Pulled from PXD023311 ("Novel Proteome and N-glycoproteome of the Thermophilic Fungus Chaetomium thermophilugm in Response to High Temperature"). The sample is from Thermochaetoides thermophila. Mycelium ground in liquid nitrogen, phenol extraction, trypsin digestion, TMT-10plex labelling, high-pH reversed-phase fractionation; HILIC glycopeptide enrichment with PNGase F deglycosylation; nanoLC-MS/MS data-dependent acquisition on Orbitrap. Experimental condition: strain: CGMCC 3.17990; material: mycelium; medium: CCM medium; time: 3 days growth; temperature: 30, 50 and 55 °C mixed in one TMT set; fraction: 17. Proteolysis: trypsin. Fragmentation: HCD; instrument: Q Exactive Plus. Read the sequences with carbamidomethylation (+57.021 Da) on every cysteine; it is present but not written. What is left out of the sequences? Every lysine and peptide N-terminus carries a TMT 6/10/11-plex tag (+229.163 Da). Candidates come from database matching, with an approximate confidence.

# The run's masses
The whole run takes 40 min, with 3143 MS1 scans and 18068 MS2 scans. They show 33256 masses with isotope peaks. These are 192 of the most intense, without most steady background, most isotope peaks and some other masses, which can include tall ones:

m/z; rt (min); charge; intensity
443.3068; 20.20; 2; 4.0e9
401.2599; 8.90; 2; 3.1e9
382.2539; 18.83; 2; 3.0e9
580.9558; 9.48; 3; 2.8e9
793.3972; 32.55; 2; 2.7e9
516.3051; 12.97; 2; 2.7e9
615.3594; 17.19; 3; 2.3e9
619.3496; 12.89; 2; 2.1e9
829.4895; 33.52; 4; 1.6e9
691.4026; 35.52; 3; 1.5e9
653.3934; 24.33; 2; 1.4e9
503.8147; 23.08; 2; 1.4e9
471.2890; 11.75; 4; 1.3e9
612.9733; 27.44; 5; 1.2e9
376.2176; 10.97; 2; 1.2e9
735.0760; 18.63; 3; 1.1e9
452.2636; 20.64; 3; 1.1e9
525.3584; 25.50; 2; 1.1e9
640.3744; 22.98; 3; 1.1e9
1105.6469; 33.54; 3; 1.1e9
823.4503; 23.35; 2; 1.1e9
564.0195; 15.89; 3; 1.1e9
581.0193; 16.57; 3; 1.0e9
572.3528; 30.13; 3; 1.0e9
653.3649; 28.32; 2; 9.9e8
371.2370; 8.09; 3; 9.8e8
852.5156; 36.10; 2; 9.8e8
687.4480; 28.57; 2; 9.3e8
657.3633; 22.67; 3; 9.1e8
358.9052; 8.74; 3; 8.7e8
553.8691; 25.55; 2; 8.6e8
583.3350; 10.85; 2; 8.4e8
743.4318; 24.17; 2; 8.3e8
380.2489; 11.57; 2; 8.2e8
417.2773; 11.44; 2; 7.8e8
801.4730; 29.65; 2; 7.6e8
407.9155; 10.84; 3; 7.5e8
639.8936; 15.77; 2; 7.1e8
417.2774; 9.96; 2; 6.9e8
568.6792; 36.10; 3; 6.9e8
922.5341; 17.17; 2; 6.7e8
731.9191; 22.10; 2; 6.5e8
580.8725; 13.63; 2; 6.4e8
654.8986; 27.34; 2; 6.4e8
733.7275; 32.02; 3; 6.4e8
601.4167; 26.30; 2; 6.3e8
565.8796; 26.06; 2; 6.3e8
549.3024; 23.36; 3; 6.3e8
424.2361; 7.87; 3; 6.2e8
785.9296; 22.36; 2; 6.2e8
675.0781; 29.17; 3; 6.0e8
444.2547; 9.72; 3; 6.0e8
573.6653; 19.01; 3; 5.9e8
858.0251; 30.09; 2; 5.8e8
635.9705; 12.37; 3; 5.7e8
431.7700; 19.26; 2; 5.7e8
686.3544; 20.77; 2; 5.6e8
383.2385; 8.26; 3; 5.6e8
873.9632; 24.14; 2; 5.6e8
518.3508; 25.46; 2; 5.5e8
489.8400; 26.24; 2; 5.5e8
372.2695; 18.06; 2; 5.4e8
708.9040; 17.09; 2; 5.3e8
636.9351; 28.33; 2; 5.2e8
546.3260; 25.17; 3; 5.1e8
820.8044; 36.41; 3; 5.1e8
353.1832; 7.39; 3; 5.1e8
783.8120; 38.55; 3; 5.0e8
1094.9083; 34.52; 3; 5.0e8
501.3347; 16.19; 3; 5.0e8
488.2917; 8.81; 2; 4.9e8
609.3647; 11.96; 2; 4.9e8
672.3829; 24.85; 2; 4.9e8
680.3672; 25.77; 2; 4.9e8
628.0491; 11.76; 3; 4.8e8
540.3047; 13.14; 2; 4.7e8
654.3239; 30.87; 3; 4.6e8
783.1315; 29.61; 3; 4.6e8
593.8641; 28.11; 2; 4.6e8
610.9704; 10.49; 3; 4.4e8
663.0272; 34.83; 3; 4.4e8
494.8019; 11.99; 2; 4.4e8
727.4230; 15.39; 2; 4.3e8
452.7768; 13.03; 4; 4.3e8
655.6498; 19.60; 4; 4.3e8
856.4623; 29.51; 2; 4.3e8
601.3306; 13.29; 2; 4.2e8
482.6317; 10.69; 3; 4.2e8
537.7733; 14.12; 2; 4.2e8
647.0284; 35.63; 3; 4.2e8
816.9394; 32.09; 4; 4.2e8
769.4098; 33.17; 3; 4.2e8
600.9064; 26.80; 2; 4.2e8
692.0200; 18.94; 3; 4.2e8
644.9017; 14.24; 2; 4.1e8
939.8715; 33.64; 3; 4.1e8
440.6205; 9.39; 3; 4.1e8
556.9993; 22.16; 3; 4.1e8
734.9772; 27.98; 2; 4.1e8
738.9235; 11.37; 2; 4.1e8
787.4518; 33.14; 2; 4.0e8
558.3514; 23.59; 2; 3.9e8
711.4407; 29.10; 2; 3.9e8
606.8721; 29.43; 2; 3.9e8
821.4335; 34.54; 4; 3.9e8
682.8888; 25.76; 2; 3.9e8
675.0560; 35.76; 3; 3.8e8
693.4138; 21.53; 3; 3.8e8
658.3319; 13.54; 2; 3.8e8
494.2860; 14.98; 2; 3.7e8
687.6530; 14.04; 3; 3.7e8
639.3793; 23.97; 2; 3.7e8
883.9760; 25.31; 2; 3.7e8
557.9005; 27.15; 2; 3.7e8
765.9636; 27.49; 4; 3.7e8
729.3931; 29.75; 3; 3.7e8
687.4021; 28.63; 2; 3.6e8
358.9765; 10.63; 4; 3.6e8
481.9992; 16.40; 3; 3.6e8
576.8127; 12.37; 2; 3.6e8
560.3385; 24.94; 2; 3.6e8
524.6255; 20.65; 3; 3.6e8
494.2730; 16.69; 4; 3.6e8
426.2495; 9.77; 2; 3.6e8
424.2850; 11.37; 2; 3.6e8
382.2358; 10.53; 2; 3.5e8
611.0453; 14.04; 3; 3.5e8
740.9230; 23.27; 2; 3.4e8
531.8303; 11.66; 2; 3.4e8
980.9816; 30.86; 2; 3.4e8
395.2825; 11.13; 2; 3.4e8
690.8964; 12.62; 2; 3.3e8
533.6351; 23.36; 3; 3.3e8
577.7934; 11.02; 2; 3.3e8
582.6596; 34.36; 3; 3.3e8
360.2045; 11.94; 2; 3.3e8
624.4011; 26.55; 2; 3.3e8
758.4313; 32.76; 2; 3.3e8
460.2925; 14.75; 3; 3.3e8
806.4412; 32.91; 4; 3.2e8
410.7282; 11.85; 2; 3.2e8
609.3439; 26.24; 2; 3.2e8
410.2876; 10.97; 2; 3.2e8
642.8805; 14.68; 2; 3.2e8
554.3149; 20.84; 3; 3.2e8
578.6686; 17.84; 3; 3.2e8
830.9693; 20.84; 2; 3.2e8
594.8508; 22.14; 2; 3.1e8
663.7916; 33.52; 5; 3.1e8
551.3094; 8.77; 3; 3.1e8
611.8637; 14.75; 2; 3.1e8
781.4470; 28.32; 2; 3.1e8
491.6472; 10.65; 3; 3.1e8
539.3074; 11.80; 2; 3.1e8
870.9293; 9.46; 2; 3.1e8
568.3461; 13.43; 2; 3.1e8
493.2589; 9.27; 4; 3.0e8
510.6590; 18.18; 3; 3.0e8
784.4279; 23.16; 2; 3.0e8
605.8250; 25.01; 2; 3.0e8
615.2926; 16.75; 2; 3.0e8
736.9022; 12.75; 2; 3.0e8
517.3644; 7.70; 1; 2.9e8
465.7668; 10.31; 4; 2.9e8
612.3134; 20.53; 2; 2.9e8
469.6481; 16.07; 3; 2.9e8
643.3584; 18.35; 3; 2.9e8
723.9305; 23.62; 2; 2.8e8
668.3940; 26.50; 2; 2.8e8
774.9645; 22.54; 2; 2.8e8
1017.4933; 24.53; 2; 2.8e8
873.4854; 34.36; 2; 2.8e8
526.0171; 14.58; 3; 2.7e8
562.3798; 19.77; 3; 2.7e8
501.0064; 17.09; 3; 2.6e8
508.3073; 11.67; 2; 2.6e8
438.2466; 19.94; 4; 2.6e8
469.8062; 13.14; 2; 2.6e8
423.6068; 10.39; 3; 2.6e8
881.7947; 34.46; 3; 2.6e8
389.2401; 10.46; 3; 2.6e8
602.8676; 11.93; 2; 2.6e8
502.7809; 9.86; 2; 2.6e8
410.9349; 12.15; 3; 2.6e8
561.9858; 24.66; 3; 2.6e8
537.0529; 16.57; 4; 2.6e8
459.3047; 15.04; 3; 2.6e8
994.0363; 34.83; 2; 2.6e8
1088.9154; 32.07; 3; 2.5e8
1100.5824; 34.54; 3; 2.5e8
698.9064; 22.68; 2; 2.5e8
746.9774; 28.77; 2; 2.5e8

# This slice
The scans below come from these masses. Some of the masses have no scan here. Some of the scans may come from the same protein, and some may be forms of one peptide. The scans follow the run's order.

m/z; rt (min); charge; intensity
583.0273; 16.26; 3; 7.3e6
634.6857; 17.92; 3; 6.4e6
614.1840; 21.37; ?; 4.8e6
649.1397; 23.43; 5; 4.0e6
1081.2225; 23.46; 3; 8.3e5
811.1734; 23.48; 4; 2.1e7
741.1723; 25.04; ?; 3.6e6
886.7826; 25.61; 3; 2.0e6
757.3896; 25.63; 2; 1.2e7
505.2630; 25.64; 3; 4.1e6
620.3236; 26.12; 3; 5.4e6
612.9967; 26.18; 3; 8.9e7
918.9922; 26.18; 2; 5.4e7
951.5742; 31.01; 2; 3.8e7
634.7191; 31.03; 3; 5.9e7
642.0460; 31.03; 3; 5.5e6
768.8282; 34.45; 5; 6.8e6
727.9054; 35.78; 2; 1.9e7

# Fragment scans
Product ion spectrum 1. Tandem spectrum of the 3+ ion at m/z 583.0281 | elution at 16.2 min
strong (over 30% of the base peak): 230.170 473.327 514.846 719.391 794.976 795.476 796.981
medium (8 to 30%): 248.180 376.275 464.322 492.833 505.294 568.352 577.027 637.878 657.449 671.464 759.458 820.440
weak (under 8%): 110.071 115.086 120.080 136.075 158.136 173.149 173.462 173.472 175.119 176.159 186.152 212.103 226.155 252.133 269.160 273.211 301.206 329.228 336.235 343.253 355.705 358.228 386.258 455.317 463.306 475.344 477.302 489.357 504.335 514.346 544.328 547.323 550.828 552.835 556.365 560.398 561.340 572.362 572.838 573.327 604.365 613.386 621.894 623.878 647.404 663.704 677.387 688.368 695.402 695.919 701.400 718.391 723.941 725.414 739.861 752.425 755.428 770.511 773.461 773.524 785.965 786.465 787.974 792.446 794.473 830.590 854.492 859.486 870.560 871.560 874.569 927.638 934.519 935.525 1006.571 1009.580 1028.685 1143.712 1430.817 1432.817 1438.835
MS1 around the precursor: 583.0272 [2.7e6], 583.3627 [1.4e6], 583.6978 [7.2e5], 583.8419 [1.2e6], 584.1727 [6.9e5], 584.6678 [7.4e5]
Annotated peaks: y1 at 376.275 | y2 at 473.327 | y3 at 830.590 | y4 at 927.638 | y4^2 at 464.322 | y5 at 1028.685 | y5^2 at 514.846 | y6 at 1143.712 | y6^2 at 572.362 | y7^2 at 621.894 | y9^2 at 723.941 | b1 at 301.206 | b2 at 358.228 | b3 at 505.294 | b4 at 604.365 | b5 at 719.391 | b6 at 820.440 | b8^2 at 637.878 | y2-18 at 455.317 | y7-17^2 at 613.386 | a1 at 273.211 | a3 at 477.302 | a6 at 792.446 | precursor-18^3 at 577.027 | TPK internal at 556.365 | imm F at 120.080 | intact tag at 230.170
Hits:
  AGFVDTPKPK - 0.99

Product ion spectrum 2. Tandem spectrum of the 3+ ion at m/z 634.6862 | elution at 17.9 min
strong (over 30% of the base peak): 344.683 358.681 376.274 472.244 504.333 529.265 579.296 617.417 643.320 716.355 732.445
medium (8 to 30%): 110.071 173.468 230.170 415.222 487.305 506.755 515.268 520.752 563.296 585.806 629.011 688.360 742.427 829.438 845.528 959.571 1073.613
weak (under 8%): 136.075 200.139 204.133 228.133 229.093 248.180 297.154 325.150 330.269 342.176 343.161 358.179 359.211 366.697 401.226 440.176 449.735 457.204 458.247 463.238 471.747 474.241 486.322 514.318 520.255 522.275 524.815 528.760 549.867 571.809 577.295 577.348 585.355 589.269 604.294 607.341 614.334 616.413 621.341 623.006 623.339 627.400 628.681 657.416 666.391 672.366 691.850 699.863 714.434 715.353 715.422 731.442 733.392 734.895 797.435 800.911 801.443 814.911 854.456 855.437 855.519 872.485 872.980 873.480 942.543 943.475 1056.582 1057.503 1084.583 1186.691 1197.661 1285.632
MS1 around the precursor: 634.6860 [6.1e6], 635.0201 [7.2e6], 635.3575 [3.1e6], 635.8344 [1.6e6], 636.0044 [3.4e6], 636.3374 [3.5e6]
Annotated peaks: y1 at 376.274 | y2 at 504.333 | y3 at 617.417 | y4 at 732.445 | y5 at 845.528 | y6 at 959.571 | y7 at 1073.613 | y8 at 1186.691 | b1 at 359.211 | b2 at 522.275 | b3 at 579.296 | b4 at 716.355 | b4^2 at 358.681 | b5 at 829.438 | b5^2 at 415.222 | b6 at 943.475 | b6^2 at 472.244 | b7^2 at 529.265 | b8^2 at 585.806 | b9 at 1285.632 | b9^2 at 643.320 | b10^2 at 699.863 | y2-18 at 486.322 | y2-17 at 487.305 | y4-18 at 714.434 | y4-17 at 715.422 | y6-17 at 942.543 | y7-17 at 1056.582 | b6-18^2 at 463.238 | b7-18^2 at 520.255 | b7-17^2 at 520.752 | b8-17^2 at 577.295 | a4 at 688.360 | a5 at 801.443 | precursor-18^3 at 628.681 | precursor-17^3 at 629.011 | IN-28 internal at 200.139 | IN internal at 228.133 | NN internal at 229.093 | INN internal at 342.176 | NID internal at 343.161 | NNID internal at 457.204 | imm H at 110.071 | imm Y at 136.075 | intact tag at 230.170
Hits:
  EYGHINNIDIQK - 0.99

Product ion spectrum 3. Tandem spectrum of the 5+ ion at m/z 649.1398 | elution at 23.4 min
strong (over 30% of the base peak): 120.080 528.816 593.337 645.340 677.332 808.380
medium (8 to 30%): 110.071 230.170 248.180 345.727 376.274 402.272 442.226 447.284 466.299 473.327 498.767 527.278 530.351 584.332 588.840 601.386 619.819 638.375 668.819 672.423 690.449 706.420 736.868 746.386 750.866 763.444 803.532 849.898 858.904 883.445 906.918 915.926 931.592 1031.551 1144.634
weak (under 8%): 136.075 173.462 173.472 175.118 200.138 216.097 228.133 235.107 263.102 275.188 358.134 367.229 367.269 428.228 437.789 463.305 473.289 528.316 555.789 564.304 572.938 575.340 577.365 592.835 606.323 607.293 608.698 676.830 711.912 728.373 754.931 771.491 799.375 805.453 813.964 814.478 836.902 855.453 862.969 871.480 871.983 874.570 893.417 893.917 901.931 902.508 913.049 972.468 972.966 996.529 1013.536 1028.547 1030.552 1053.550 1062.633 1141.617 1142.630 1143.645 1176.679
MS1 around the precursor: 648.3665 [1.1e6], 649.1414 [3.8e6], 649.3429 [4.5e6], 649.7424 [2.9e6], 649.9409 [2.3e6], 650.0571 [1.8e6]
Annotated peaks: y1 at 376.274 | y2^2 at 367.269 | y3^2 at 447.284 | y4^2 at 528.816 | y5^2 at 593.337 | y7^2 at 706.420 | y8^2 at 763.444 | y9^2 at 813.964 | y10^2 at 871.480 | b3 at 473.289 | b5 at 645.340 | b6 at 746.386 | b7 at 883.445 | b7^2 at 442.226 | b8 at 996.529 | b8^2 at 498.767 | b9 at 1053.550 | b9^2 at 527.278 | b10^2 at 555.789 | b11^2 at 619.819 | b12^2 at 677.332 | b13^2 at 750.866 | b14^2 at 808.380 | b15^2 at 858.904 | b16^2 at 915.926 | b17^2 at 972.468 | y5-18^2 at 584.332 | y8-17^2 at 754.931 | y9-17^2 at 805.453 | y10-17^2 at 862.969 | b6-18 at 728.373 | b12-17^2 at 668.819 | b14-18^2 at 799.375 | b15-18^2 at 849.898 | b16-18^2 at 906.918 | a7 at 855.453 | NL-28 internal at 200.138 | TN internal at 216.097 | NL internal at 228.133 | DF-28 internal at 235.107 | DF internal at 263.102 | GGQD internal at 358.134 | imm H at 110.071 | imm F at 120.080 | imm Y at 136.075 | intact tag at 230.170 | y10^2 isotope at 871.983 | b17^2 isotope at 972.966
Hits:
  ATAGDTHLGGQDFDTNLLEYCKK - 0.99
Looks chimeric with: HPILLAGMNVAAGPK, 3+, precursor 649.72. Ions: y2 at 473.327 | y3 at 530.351 | b3 at 577.365 | y4 at 601.386 | y5 at 672.423 | b4 at 690.449 | y6 at 771.491 | b5 at 803.532 | b6 at 874.570 | b7 at 931.592 | b8 at 1062.633 | y10 at 1144.634 | b9 at 1176.679

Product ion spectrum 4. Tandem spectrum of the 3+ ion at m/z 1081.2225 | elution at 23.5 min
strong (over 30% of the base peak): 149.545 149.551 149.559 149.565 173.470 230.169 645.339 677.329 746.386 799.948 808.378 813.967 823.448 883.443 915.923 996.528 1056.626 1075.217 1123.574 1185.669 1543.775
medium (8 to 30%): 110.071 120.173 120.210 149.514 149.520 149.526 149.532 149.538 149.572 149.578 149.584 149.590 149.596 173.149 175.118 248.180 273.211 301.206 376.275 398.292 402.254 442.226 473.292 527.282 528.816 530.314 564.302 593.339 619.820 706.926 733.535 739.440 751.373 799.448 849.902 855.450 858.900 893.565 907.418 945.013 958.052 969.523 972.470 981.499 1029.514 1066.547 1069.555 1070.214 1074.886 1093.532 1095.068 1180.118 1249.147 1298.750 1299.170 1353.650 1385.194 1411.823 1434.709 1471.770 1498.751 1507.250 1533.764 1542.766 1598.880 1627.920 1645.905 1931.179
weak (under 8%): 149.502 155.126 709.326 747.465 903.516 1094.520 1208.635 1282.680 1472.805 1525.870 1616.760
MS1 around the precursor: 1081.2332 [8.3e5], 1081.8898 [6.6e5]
The same neutral mass as scan 3, at another charge and at about the same time. The peaks in common include that scan's b14^2, b15^2, b16^2, b17^2, y1, y4^2, y5^2 and y9^2.
Annotated peaks: y1 at 376.275 | y2 at 733.535 | y3 at 893.565 | y4 at 1056.626 | y4^2 at 528.816 | y5 at 1185.669 | y5^2 at 593.339 | y6 at 1298.750 | y7 at 1411.823 | y8 at 1525.870 | y9^2 at 813.967 | y11^2 at 945.013 | y13^2 at 1066.547 | y14^2 at 1095.068 | y15^2 at 1123.574 | y16^2 at 1180.118 | y18^2 at 1299.170 | y20^2 at 1385.194 | b1 at 301.206 | b2 at 402.254 | b3 at 473.292 | b4 at 530.314 | b5 at 645.339 | b6 at 746.386 | b7 at 883.443 | b7^2 at 442.226 | b8 at 996.528 | b9^2 at 527.282 | b11^2 at 619.820 | b12 at 1353.650 | b12^2 at 677.329 | b14^2 at 808.378 | b15^2 at 858.900 | b16^2 at 915.923 | b17^2 at 972.470 | b19^2 at 1093.532 | b15-18^2 at 849.902 | b16-17^2 at 907.418 | a1 at 273.211 | a7 at 855.450 | precursor-18^3 at 1075.217 | imm H at 110.071 | intact tag at 230.169
Hits:
  ATAGDTHLGGQDFDTNLLEYCKK - 0.90

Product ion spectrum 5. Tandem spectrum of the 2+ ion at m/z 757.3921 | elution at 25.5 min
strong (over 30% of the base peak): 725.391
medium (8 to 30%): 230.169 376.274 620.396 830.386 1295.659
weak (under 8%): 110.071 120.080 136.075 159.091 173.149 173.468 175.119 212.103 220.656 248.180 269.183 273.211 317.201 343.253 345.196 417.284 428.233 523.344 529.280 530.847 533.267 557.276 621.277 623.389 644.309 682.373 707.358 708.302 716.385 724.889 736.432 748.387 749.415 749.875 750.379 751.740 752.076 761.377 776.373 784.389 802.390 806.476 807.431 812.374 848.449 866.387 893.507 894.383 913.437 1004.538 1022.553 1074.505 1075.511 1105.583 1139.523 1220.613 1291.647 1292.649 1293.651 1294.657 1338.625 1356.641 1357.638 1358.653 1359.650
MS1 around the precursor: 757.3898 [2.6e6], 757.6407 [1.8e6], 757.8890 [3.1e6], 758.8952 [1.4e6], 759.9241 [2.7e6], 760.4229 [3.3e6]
Annotated peaks: y1 at 376.274 | y2 at 523.344 | y3 at 620.396 | y4 at 806.476 | y5 at 893.507 | y6 at 1022.553 | b1 at 345.196 | b3 at 621.277 | b4 at 708.302 | b5 at 894.383 | y6-18 at 1004.538 | y7-64 at 1105.583 | b2-64 at 428.233 | b3-64 at 557.276 | b4-64 at 644.309 | b5-64 at 830.386 | b7-64 at 1074.505 | a1 at 317.201 | a5 at 866.387 | precursor-64^2 at 725.391 | precursor-18^2 at 748.387 | imm F at 120.080 | imm W at 159.091 | intact tag at 230.169 | b7-64 isotope at 1075.511
Hits:
  DM[Oxidation]ESWPFK - 0.99

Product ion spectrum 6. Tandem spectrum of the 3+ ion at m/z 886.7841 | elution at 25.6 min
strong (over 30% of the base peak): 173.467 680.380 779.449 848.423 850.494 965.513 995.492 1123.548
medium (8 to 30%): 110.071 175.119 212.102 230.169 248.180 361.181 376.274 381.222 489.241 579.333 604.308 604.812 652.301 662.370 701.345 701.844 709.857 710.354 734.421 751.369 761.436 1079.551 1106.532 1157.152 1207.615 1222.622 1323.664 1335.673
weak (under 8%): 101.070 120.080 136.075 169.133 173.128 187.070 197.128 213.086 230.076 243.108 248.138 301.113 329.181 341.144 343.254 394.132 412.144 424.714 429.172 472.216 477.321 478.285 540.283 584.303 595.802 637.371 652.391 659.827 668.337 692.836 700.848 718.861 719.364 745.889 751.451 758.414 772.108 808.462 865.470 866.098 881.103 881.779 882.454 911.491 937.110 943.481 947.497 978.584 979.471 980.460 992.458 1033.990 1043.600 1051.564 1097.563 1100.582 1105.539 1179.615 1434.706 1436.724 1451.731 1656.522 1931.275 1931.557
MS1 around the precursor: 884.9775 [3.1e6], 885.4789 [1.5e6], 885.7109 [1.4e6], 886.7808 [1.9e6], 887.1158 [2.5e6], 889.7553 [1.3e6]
Annotated peaks: y1 at 175.119 | y3 at 361.181 | y4 at 489.241 | y5 at 652.301 | y6 at 751.369 | y7 at 848.423 | y7^2 at 424.714 | y8 at 995.492 | y9 at 1123.548 | y10 at 1222.622 | y11 at 1323.664 | y12 at 1451.731 | b2 at 478.285 | b3 at 579.333 | b4 at 680.380 | b5 at 779.449 | b6 at 850.494 | b7 at 965.513 | b8 at 1079.551 | b9 at 1207.615 | b10 at 1335.673 | b11 at 1436.724 | y4-17 at 472.216 | y9-18 at 1105.539 | y9-17 at 1106.532 | y12-17 at 1434.706 | b4-18 at 662.370 | b5-18 at 761.436 | b7-18 at 947.497 | a5 at 751.451 | a8 at 1051.564 | a9 at 1179.615 | precursor-17^3 at 881.103 | PV-28 internal at 169.133 | AD internal at 187.070 | PV internal at 197.128 | DN internal at 230.076 | NQ internal at 243.108 | ADN internal at 301.113 | QTV internal at 329.181 | ADNQ internal at 429.172 | imm Q at 101.070 | imm F at 120.080 | imm Y at 136.075 | intact tag at 230.169
Hits:
  TFTTVADNQQTVQFPVYQGER - 0.99

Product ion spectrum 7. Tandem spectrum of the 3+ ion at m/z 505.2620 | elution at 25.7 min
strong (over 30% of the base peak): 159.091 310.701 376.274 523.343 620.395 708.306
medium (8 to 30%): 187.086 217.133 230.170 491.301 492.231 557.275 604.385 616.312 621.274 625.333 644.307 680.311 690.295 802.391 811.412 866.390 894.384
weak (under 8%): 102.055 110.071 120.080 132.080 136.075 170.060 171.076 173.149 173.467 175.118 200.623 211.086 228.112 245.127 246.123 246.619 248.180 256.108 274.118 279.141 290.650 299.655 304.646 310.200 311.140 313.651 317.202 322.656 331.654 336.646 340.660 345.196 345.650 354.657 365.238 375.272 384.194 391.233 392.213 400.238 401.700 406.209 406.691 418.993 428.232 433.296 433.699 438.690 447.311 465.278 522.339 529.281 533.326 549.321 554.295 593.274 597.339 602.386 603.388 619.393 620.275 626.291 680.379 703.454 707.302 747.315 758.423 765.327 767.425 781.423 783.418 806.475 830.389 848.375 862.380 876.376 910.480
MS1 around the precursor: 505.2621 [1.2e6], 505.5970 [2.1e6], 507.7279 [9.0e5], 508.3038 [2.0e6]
Same neutral mass as scan 5, at another charge and at about the same time. Shared peaks include that scan's b1, b3, b4, b5, y1, y2, y3 and y4.
Annotated peaks: y1 at 376.274 | y2 at 523.343 | y3 at 620.395 | y3^2 at 310.701 | y4 at 806.475 | b1 at 345.196 | b2 at 492.231 | b3 at 621.274 | b4 at 708.306 | b5 at 894.384 | y3-18 at 602.386 | b2-64 at 428.232 | b3-64 at 557.275 | b4-64 at 644.307 | b4-18 at 690.295 | b5-64 at 830.389 | b5-18 at 876.376 | a1 at 317.202 | a3 at 593.274 | a4 at 680.311 | a5 at 866.390 | PF-28 internal at 217.133 | PF internal at 245.127 | SW-28 internal at 246.123 | SW-18 internal at 256.108 | SW internal at 274.118 | imm E at 102.055 | imm F at 120.080 | imm W at 159.091 | intact tag at 230.170
Hits:
  DM[Oxidation]ESWPFK - 0.99

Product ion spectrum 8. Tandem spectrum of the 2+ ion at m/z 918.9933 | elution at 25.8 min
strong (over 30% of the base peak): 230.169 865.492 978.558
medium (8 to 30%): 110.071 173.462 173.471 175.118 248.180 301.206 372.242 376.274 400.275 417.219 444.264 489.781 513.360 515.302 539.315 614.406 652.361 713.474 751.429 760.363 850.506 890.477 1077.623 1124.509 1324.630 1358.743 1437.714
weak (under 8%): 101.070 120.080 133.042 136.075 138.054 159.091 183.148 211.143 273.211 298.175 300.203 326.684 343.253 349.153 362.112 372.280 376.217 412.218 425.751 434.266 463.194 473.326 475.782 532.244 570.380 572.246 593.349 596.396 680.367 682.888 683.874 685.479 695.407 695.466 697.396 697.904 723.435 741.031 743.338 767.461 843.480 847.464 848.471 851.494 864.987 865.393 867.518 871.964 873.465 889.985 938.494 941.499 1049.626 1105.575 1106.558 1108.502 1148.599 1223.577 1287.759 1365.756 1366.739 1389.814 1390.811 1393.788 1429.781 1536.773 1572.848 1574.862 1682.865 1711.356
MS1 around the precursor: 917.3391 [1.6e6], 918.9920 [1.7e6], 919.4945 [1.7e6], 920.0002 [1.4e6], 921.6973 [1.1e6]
Annotated peaks: y1 at 175.118 | y3 at 417.219 | y4 at 532.244 | y9 at 1124.509 | y10 at 1223.577 | y11 at 1324.630 | y12 at 1437.714 | y13 at 1536.773 | b1 at 301.206 | b2 at 400.275 | b3 at 513.360 | b4 at 614.406 | b5 at 713.474 | b4-18 at 596.396 | b5-18 at 695.466 | a1 at 273.211 | a2 at 372.280 | a5 at 685.479 | TVP internal at 298.175 | imm Q at 101.070 | imm F at 120.080 | imm Y at 136.075 | intact tag at 230.169
Hits:
  AVITVPAYFNDNQR - 0.99

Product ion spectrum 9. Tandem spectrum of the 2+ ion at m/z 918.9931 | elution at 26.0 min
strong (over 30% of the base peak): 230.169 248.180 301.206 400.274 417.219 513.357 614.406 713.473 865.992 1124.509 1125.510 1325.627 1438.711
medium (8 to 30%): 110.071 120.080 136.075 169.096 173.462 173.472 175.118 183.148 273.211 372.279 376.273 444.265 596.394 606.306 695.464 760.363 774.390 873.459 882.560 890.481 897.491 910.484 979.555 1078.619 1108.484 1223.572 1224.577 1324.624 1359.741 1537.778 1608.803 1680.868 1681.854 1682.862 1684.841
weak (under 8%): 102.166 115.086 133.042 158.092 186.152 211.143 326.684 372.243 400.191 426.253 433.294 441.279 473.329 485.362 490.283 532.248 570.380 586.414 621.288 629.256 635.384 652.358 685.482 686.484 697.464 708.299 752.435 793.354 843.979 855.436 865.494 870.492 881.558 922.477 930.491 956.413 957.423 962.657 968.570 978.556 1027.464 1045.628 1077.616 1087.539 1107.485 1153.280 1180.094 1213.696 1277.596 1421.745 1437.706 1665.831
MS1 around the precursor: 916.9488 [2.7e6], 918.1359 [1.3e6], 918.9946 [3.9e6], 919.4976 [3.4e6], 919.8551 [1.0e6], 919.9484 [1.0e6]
The same precursor as scan 8 and at about the same time. The peaks in common include scan 8's b5, y1, y3, y4, y9, y10, y11 and y12.
Annotated peaks: y1 at 175.118 | y3 at 417.219 | y4 at 532.248 | y6 at 793.354 | y7 at 956.413 | y8 at 1027.464 | y9 at 1124.509 | y10 at 1223.572 | y11 at 1324.624 | y12 at 1437.706 | b1 at 301.206 | b2 at 400.274 | b3 at 513.357 | b4 at 614.406 | b5 at 713.473 | b7 at 881.558 | y1-17 at 158.092 | y3-17 at 400.191 | y5-17 at 629.256 | y9-17 at 1107.485 | b4-18 at 596.394 | b5-18 at 695.464 | a1 at 273.211 | a2 at 372.279 | a3 at 485.362 | a4 at 586.414 | a5 at 685.482 | precursor-17^2 at 910.484 | PAYFND internal at 708.299 | imm F at 120.080 | imm Y at 136.075 | intact tag at 230.169 | y7 isotope at 957.423 | y9-17 isotope at 1108.484
Hits:
  AVITVPAYFNDNQR - 0.99

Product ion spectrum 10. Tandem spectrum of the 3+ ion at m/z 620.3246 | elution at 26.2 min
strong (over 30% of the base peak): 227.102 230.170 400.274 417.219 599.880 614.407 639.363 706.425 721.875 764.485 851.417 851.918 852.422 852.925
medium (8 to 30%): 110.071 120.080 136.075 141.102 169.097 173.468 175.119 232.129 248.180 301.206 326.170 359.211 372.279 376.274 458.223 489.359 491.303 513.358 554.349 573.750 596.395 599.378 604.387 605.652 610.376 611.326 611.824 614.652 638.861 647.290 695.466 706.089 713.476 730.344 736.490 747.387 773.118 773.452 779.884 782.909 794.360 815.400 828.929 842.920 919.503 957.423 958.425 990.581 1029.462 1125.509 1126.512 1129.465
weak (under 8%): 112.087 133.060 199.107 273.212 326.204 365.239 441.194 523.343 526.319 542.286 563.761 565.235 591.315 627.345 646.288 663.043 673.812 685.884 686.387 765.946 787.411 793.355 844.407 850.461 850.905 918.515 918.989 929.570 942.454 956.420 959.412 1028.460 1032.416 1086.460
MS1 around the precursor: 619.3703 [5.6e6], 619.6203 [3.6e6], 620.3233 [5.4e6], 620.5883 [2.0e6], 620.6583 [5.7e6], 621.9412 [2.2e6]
Annotated peaks: none
Hits: no reliable match

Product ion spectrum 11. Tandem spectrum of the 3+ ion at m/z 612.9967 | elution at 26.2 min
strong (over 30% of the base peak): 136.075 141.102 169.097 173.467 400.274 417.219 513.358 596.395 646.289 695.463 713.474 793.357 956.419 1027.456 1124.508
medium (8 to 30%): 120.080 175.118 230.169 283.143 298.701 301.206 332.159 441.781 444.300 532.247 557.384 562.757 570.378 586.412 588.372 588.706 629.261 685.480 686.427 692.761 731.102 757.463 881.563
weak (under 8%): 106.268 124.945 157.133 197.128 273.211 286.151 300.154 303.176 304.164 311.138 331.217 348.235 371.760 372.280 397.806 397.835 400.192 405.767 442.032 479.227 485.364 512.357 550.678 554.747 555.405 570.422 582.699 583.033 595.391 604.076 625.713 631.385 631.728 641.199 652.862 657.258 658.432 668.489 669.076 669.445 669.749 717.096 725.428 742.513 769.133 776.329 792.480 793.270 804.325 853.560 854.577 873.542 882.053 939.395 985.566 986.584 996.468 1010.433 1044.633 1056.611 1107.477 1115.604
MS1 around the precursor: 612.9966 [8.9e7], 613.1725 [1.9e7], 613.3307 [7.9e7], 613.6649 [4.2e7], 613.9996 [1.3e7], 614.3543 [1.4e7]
The same neutral mass as scan 9, in a different charge state and at about the same time. Recurring here: that scan's b7, y1, y3, y4, y6, y7, y8 and y9.
Annotated peaks: y1 at 175.118 | y2 at 303.176 | y3 at 417.219 | y4 at 532.247 | y5 at 646.289 | y6 at 793.357 | y7 at 956.419 | y8 at 1027.456 | y9 at 1124.508 | y9^2 at 562.757 | b1 at 301.206 | b2 at 400.274 | b3 at 513.358 | b5 at 713.474 | b7 at 881.563 | b8 at 1044.633 | y2-17 at 286.151 | y3-17 at 400.192 | y5-17 at 629.261 | y6-17 at 776.329 | y7-17 at 939.395 | y8-17 at 1010.433 | y9-17 at 1107.477 | b4-18 at 596.395 | b5-18 at 695.463 | a1 at 273.211 | a2 at 372.280 | a3 at 485.364 | a5 at 685.480 | PA-28 internal at 141.102 | PA internal at 169.097 | VP internal at 197.128 | YF-28 internal at 283.143 | YF internal at 311.138 | PAY internal at 332.159 | PAYF internal at 479.227 | imm F at 120.080 | imm Y at 136.075 | intact tag at 230.169
Hits:
  AVITVPAYFNDNQR - 0.99
Looks chimeric with: TLLEAIDAIEPPKRPTDKPLR, 5+, precursor 612.97. Ions: b2 at 444.300 | b3 at 557.384 | b4 at 686.427 | y4 at 742.513 | b5 at 757.463 | b8 at 1056.611

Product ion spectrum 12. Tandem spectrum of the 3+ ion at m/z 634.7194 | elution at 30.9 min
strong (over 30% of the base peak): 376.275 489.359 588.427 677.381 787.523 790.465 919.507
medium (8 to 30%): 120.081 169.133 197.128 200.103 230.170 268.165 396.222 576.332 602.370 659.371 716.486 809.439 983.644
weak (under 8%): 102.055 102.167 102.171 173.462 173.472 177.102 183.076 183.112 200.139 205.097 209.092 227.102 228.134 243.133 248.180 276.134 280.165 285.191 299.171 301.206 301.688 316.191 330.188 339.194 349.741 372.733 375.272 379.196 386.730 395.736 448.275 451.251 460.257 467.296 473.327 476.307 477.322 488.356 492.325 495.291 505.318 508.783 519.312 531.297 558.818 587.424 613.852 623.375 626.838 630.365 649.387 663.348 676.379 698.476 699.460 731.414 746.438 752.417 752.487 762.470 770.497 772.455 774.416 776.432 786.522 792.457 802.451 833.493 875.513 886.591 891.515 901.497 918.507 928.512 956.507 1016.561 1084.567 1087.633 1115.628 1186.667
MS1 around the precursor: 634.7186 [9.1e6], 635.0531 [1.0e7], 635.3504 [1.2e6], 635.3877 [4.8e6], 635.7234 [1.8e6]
Annotated peaks: y1 at 376.275 | y2 at 489.359 | y3 at 588.427 | y4 at 716.486 | y5 at 787.523 | y6 at 886.591 | y7 at 983.644 | y7^2 at 492.325 | b1 at 301.206 | b2 at 448.275 | b3 at 519.312 | b4 at 576.332 | b5 at 677.381 | b6 at 790.465 | b7 at 919.507 | b8 at 1016.561 | b9 at 1115.628 | b10 at 1186.667 | y4-18 at 698.476 | y4-17 at 699.460 | y5-17 at 770.497 | b5-18 at 659.371 | b6-18 at 772.455 | b7-18 at 901.497 | a5 at 649.387 | a6 at 762.470 | a7 at 891.515 | a9 at 1087.633 | PV-28 internal at 169.133 | PV internal at 197.128 | AQ internal at 200.103 | QV-28 internal at 200.139 | EP-18 internal at 209.092 | EP internal at 227.102 | QV internal at 228.134 | LE internal at 243.133 | PVA internal at 268.165 | FAG internal at 276.134 | VAQ internal at 299.171 | PVAQ internal at 396.222 | PVAQV internal at 495.291 | imm E at 102.055 | imm F at 120.081 | intact tag at 230.170
Hits:
  AFAGTLEPVAQVLK - 0.99

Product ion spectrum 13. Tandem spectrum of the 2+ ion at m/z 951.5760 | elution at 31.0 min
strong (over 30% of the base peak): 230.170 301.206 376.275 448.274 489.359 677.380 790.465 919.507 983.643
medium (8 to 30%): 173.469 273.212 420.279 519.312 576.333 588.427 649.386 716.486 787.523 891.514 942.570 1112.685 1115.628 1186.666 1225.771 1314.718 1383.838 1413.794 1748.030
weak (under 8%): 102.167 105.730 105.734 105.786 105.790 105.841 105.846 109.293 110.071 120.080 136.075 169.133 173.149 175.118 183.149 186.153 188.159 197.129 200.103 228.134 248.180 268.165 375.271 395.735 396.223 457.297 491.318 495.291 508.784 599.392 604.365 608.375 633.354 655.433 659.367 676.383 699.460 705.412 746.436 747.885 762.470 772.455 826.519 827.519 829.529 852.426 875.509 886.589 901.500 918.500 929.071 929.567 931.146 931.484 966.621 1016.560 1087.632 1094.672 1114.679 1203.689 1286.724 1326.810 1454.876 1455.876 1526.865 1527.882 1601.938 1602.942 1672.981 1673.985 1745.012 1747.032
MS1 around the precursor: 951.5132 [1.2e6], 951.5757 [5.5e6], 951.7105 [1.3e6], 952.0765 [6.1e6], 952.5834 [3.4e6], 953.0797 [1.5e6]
The same neutral mass as scan 12, in a different charge state and at about the same time. Recurring here: that scan's b10, y1, y2, y3, y4, y5, y6 and y7.
Annotated peaks: y1 at 376.275 | y2 at 489.359 | y3 at 588.427 | y4 at 716.486 | y5 at 787.523 | y6 at 886.589 | y7 at 983.643 | y8 at 1112.685 | y9 at 1225.771 | y10 at 1326.810 | y11 at 1383.838 | y12 at 1454.876 | y13 at 1601.938 | b1 at 301.206 | b2 at 448.274 | b3 at 519.312 | b4 at 576.333 | b5 at 677.380 | b6 at 790.465 | b7 at 919.507 | b8 at 1016.560 | b9 at 1115.628 | b10 at 1186.666 | b11 at 1314.718 | b12 at 1413.794 | b13 at 1526.865 | y4-17 at 699.460 | y7-17 at 966.621 | y8-18 at 1094.672 | b5-18 at 659.367 | b6-18 at 772.455 | b7-18 at 901.500 | a1 at 273.212 | a2 at 420.279 | a3 at 491.318 | a5 at 649.386 | a6 at 762.470 | a7 at 891.514 | a9 at 1087.632 | a11 at 1286.724 | precursor-18^2 at 942.570 | PV-28 internal at 169.133 | PV internal at 197.129 | AQ internal at 200.103 | QV internal at 228.134 | PVA internal at 268.165 | PVAQ internal at 396.223 | PVAQV internal at 495.291 | PVAQVL internal at 608.375 | imm F at 120.080 | intact tag at 230.170 | y12 isotope at 1455.876 | y13 isotope at 1602.942
Hits:
  AFAGTLEPVAQVLK - 0.99

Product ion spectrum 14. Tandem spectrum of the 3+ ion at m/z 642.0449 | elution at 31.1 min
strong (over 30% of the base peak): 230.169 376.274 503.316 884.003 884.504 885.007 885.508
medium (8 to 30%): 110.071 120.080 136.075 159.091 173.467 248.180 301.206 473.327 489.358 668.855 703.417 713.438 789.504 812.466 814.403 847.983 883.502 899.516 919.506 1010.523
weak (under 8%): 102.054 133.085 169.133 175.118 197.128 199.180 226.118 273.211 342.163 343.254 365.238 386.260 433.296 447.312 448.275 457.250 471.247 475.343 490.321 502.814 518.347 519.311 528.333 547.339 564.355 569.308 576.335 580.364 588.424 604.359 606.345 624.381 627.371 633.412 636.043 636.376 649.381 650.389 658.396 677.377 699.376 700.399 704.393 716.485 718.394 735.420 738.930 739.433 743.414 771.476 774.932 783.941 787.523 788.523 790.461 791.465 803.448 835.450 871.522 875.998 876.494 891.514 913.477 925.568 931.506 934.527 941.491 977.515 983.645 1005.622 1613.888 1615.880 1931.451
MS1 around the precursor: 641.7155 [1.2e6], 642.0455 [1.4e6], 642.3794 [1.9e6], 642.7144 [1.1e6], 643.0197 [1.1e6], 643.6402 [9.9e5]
Compared with scan 13, the neutral mass is about 21.98 Da heavier. The peaks in common include scan 13's b5, b6, y1, y2, y3, y4, y5 and y7. Shifted by that mass: that scan's b7 to 941.491.
Annotated peaks: y1 at 376.274 | y2 at 489.358 | y3 at 588.424 | y4 at 716.485 | y5 at 787.523 | y7 at 983.645 | y9^2 at 624.381 | y11^2 at 703.417 | y12^2 at 738.930 | y13^2 at 812.466 | b1 at 301.206 | b2 at 448.275 | b3 at 519.311 | b4 at 576.335 | b5 at 677.377 | b6 at 790.461 | b7 at 941.491 | a1 at 273.211 | a5 at 649.381 | precursor-18^3 at 636.043 | precursor-17^3 at 636.376 | imm F at 120.080 | intact tag at 230.169 | y12^2 isotope at 739.433
Hits:
  AFAGTLEPVAQVLK with a sodium ion in place of a proton (+21.982 Da) (unlocalised) - 0.90

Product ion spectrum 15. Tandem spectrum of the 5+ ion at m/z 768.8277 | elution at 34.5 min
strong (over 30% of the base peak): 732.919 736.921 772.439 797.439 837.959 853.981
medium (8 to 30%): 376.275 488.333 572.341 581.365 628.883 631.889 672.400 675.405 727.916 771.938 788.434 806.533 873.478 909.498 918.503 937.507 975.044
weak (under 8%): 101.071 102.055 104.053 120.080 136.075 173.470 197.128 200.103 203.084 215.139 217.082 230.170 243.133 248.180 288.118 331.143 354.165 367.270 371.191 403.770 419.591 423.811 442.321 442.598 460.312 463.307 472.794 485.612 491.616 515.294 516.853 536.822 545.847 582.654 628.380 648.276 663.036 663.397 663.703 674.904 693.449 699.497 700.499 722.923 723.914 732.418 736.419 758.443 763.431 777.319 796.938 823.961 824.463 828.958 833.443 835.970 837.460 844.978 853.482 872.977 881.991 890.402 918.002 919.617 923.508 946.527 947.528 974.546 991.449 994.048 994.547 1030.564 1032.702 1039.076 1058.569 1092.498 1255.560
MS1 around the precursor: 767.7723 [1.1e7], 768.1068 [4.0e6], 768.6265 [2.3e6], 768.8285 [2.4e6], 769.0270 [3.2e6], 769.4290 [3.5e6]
Annotated peaks: y1 at 376.275 | y2^2 at 367.270 | y3^2 at 423.811 | y4^2 at 488.333 | y5^2 at 545.847 | y6^2 at 581.365 | y7^2 at 631.889 | y8^2 at 675.405 | y9^2 at 732.919 | y10^2 at 797.439 | y11^2 at 853.981 | y12^2 at 918.503 | y13^2 at 975.044 | y14^2 at 1039.076 | b4^2 at 472.794 | b5^2 at 536.822 | b6^2 at 572.341 | b7^2 at 628.883 | b8^2 at 672.400 | b9^2 at 736.921 | b10^2 at 772.439 | y9-18^2 at 723.914 | y10-18^2 at 788.434 | y11-18^2 at 844.978 | y12-18^2 at 909.498 | y14-17^2 at 1030.564 | b8-18^2 at 663.397 | b9-18^2 at 727.916 | b10-18^2 at 763.431 | QA internal at 200.103 | IE-28 internal at 215.139 | SE internal at 217.082 | IE internal at 243.133 | SEA internal at 288.118 | IEQ internal at 371.191 | imm Q at 101.071 | imm E at 102.055 | imm M at 104.053 | intact tag at 230.170
Hits:
  DKIEQALSEAM[Oxidation]AQLEIEDSTADELKK picked at isotope +2 - 0.90

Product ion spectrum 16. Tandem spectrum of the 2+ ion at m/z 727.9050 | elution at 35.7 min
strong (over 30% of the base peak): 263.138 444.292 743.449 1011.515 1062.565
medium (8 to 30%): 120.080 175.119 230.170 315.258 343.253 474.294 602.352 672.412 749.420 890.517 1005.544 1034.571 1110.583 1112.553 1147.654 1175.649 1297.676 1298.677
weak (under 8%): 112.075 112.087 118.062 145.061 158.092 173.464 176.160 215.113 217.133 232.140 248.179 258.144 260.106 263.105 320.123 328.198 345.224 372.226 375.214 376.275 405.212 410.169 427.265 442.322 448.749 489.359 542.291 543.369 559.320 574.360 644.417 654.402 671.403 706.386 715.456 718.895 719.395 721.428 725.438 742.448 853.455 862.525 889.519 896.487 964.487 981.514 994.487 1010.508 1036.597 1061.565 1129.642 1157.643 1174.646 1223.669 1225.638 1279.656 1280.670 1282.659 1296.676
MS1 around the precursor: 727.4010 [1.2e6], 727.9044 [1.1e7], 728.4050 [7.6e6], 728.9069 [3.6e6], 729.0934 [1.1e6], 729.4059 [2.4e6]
Annotated peaks: y1 at 175.119 | y2 at 232.140 | y3 at 345.224 | y4 at 444.292 | y5 at 559.320 | y6 at 706.386 | y7 at 853.455 | y8 at 981.514 | y9 at 1112.553 | b1 at 343.253 | b2 at 474.294 | b3 at 602.352 | b4 at 749.420 | b5 at 896.487 | b6 at 1011.515 | b7 at 1110.583 | b8 at 1223.669 | y1-17 at 158.092 | y2-17 at 215.113 | y3-17 at 328.198 | y4-17 at 427.265 | y5-17 at 542.291 | y8-17 at 964.487 | b6-17 at 994.487 | a1 at 315.258 | a3 at 574.360 | a4 at 721.428 | precursor-18^2 at 718.895 | precursor-17^2 at 719.395 | FFD internal at 410.169 | imm R-17 at 112.087 | imm F at 120.080 | intact tag at 230.170
Hits:
  LMQFFDVLGR - 0.99

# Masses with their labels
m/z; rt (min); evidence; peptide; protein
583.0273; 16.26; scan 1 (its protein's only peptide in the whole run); AGFVDTPKPK; Mitochondrial pyruvate carrier (G0SHQ4) (rests on one peptide)
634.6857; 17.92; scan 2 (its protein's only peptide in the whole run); EYGHINNIDIQK; U4/U6 snRNA-associated-splicing factor PRP24 (G0S9S9) (rests on one peptide)
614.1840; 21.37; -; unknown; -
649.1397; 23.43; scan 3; ATAGDTHLGGQDFDTNLLEYCKK; SSB1
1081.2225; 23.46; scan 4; ATAGDTHLGGQDFDTNLLEYCKK; SSB1
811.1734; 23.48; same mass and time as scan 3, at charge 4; ATAGDTHLGGQDFDTNLLEYCKK; SSB1
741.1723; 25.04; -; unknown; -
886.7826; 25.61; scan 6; TFTTVADNQQTVQFPVYQGER; SSB1
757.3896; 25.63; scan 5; DM[Oxidation]ESWPFK; SSB1
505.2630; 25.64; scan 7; DM[Oxidation]ESWPFK; SSB1
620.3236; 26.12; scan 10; unknown; -
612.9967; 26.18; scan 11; AVITVPAYFNDNQR; SSB1
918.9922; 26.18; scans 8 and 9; AVITVPAYFNDNQR; SSB1
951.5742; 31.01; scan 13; AFAGTLEPVAQVLK; SSB1
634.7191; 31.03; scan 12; AFAGTLEPVAQVLK; SSB1
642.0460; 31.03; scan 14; AFAGTLEPVAQVLK, carrying a sodium ion in place of a proton (+21.982 Da) at an undetermined site; SSB1
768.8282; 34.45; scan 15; DKIEQALSEAM[Oxidation]AQLEIEDSTADELKK picked at isotope +2; SSB1
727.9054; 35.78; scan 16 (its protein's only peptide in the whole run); LMQFFDVLGR; Protein arginine methyltransferase NDUFAF7 (G0SF57) (rests on one peptide)

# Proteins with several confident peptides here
- Scans 3, 4, 5, 6, 7, 8, 9, 11, 12, 13, 14 and 15: 6 peptides of Ribosome-associated molecular chaperone SSB1 (SSB1, G0SCU5, Chaetomium thermophilum). These scans cover residues 89-96, 145-158, 225-247, 313-326, 432-452 and 573-598 of its 614 residues.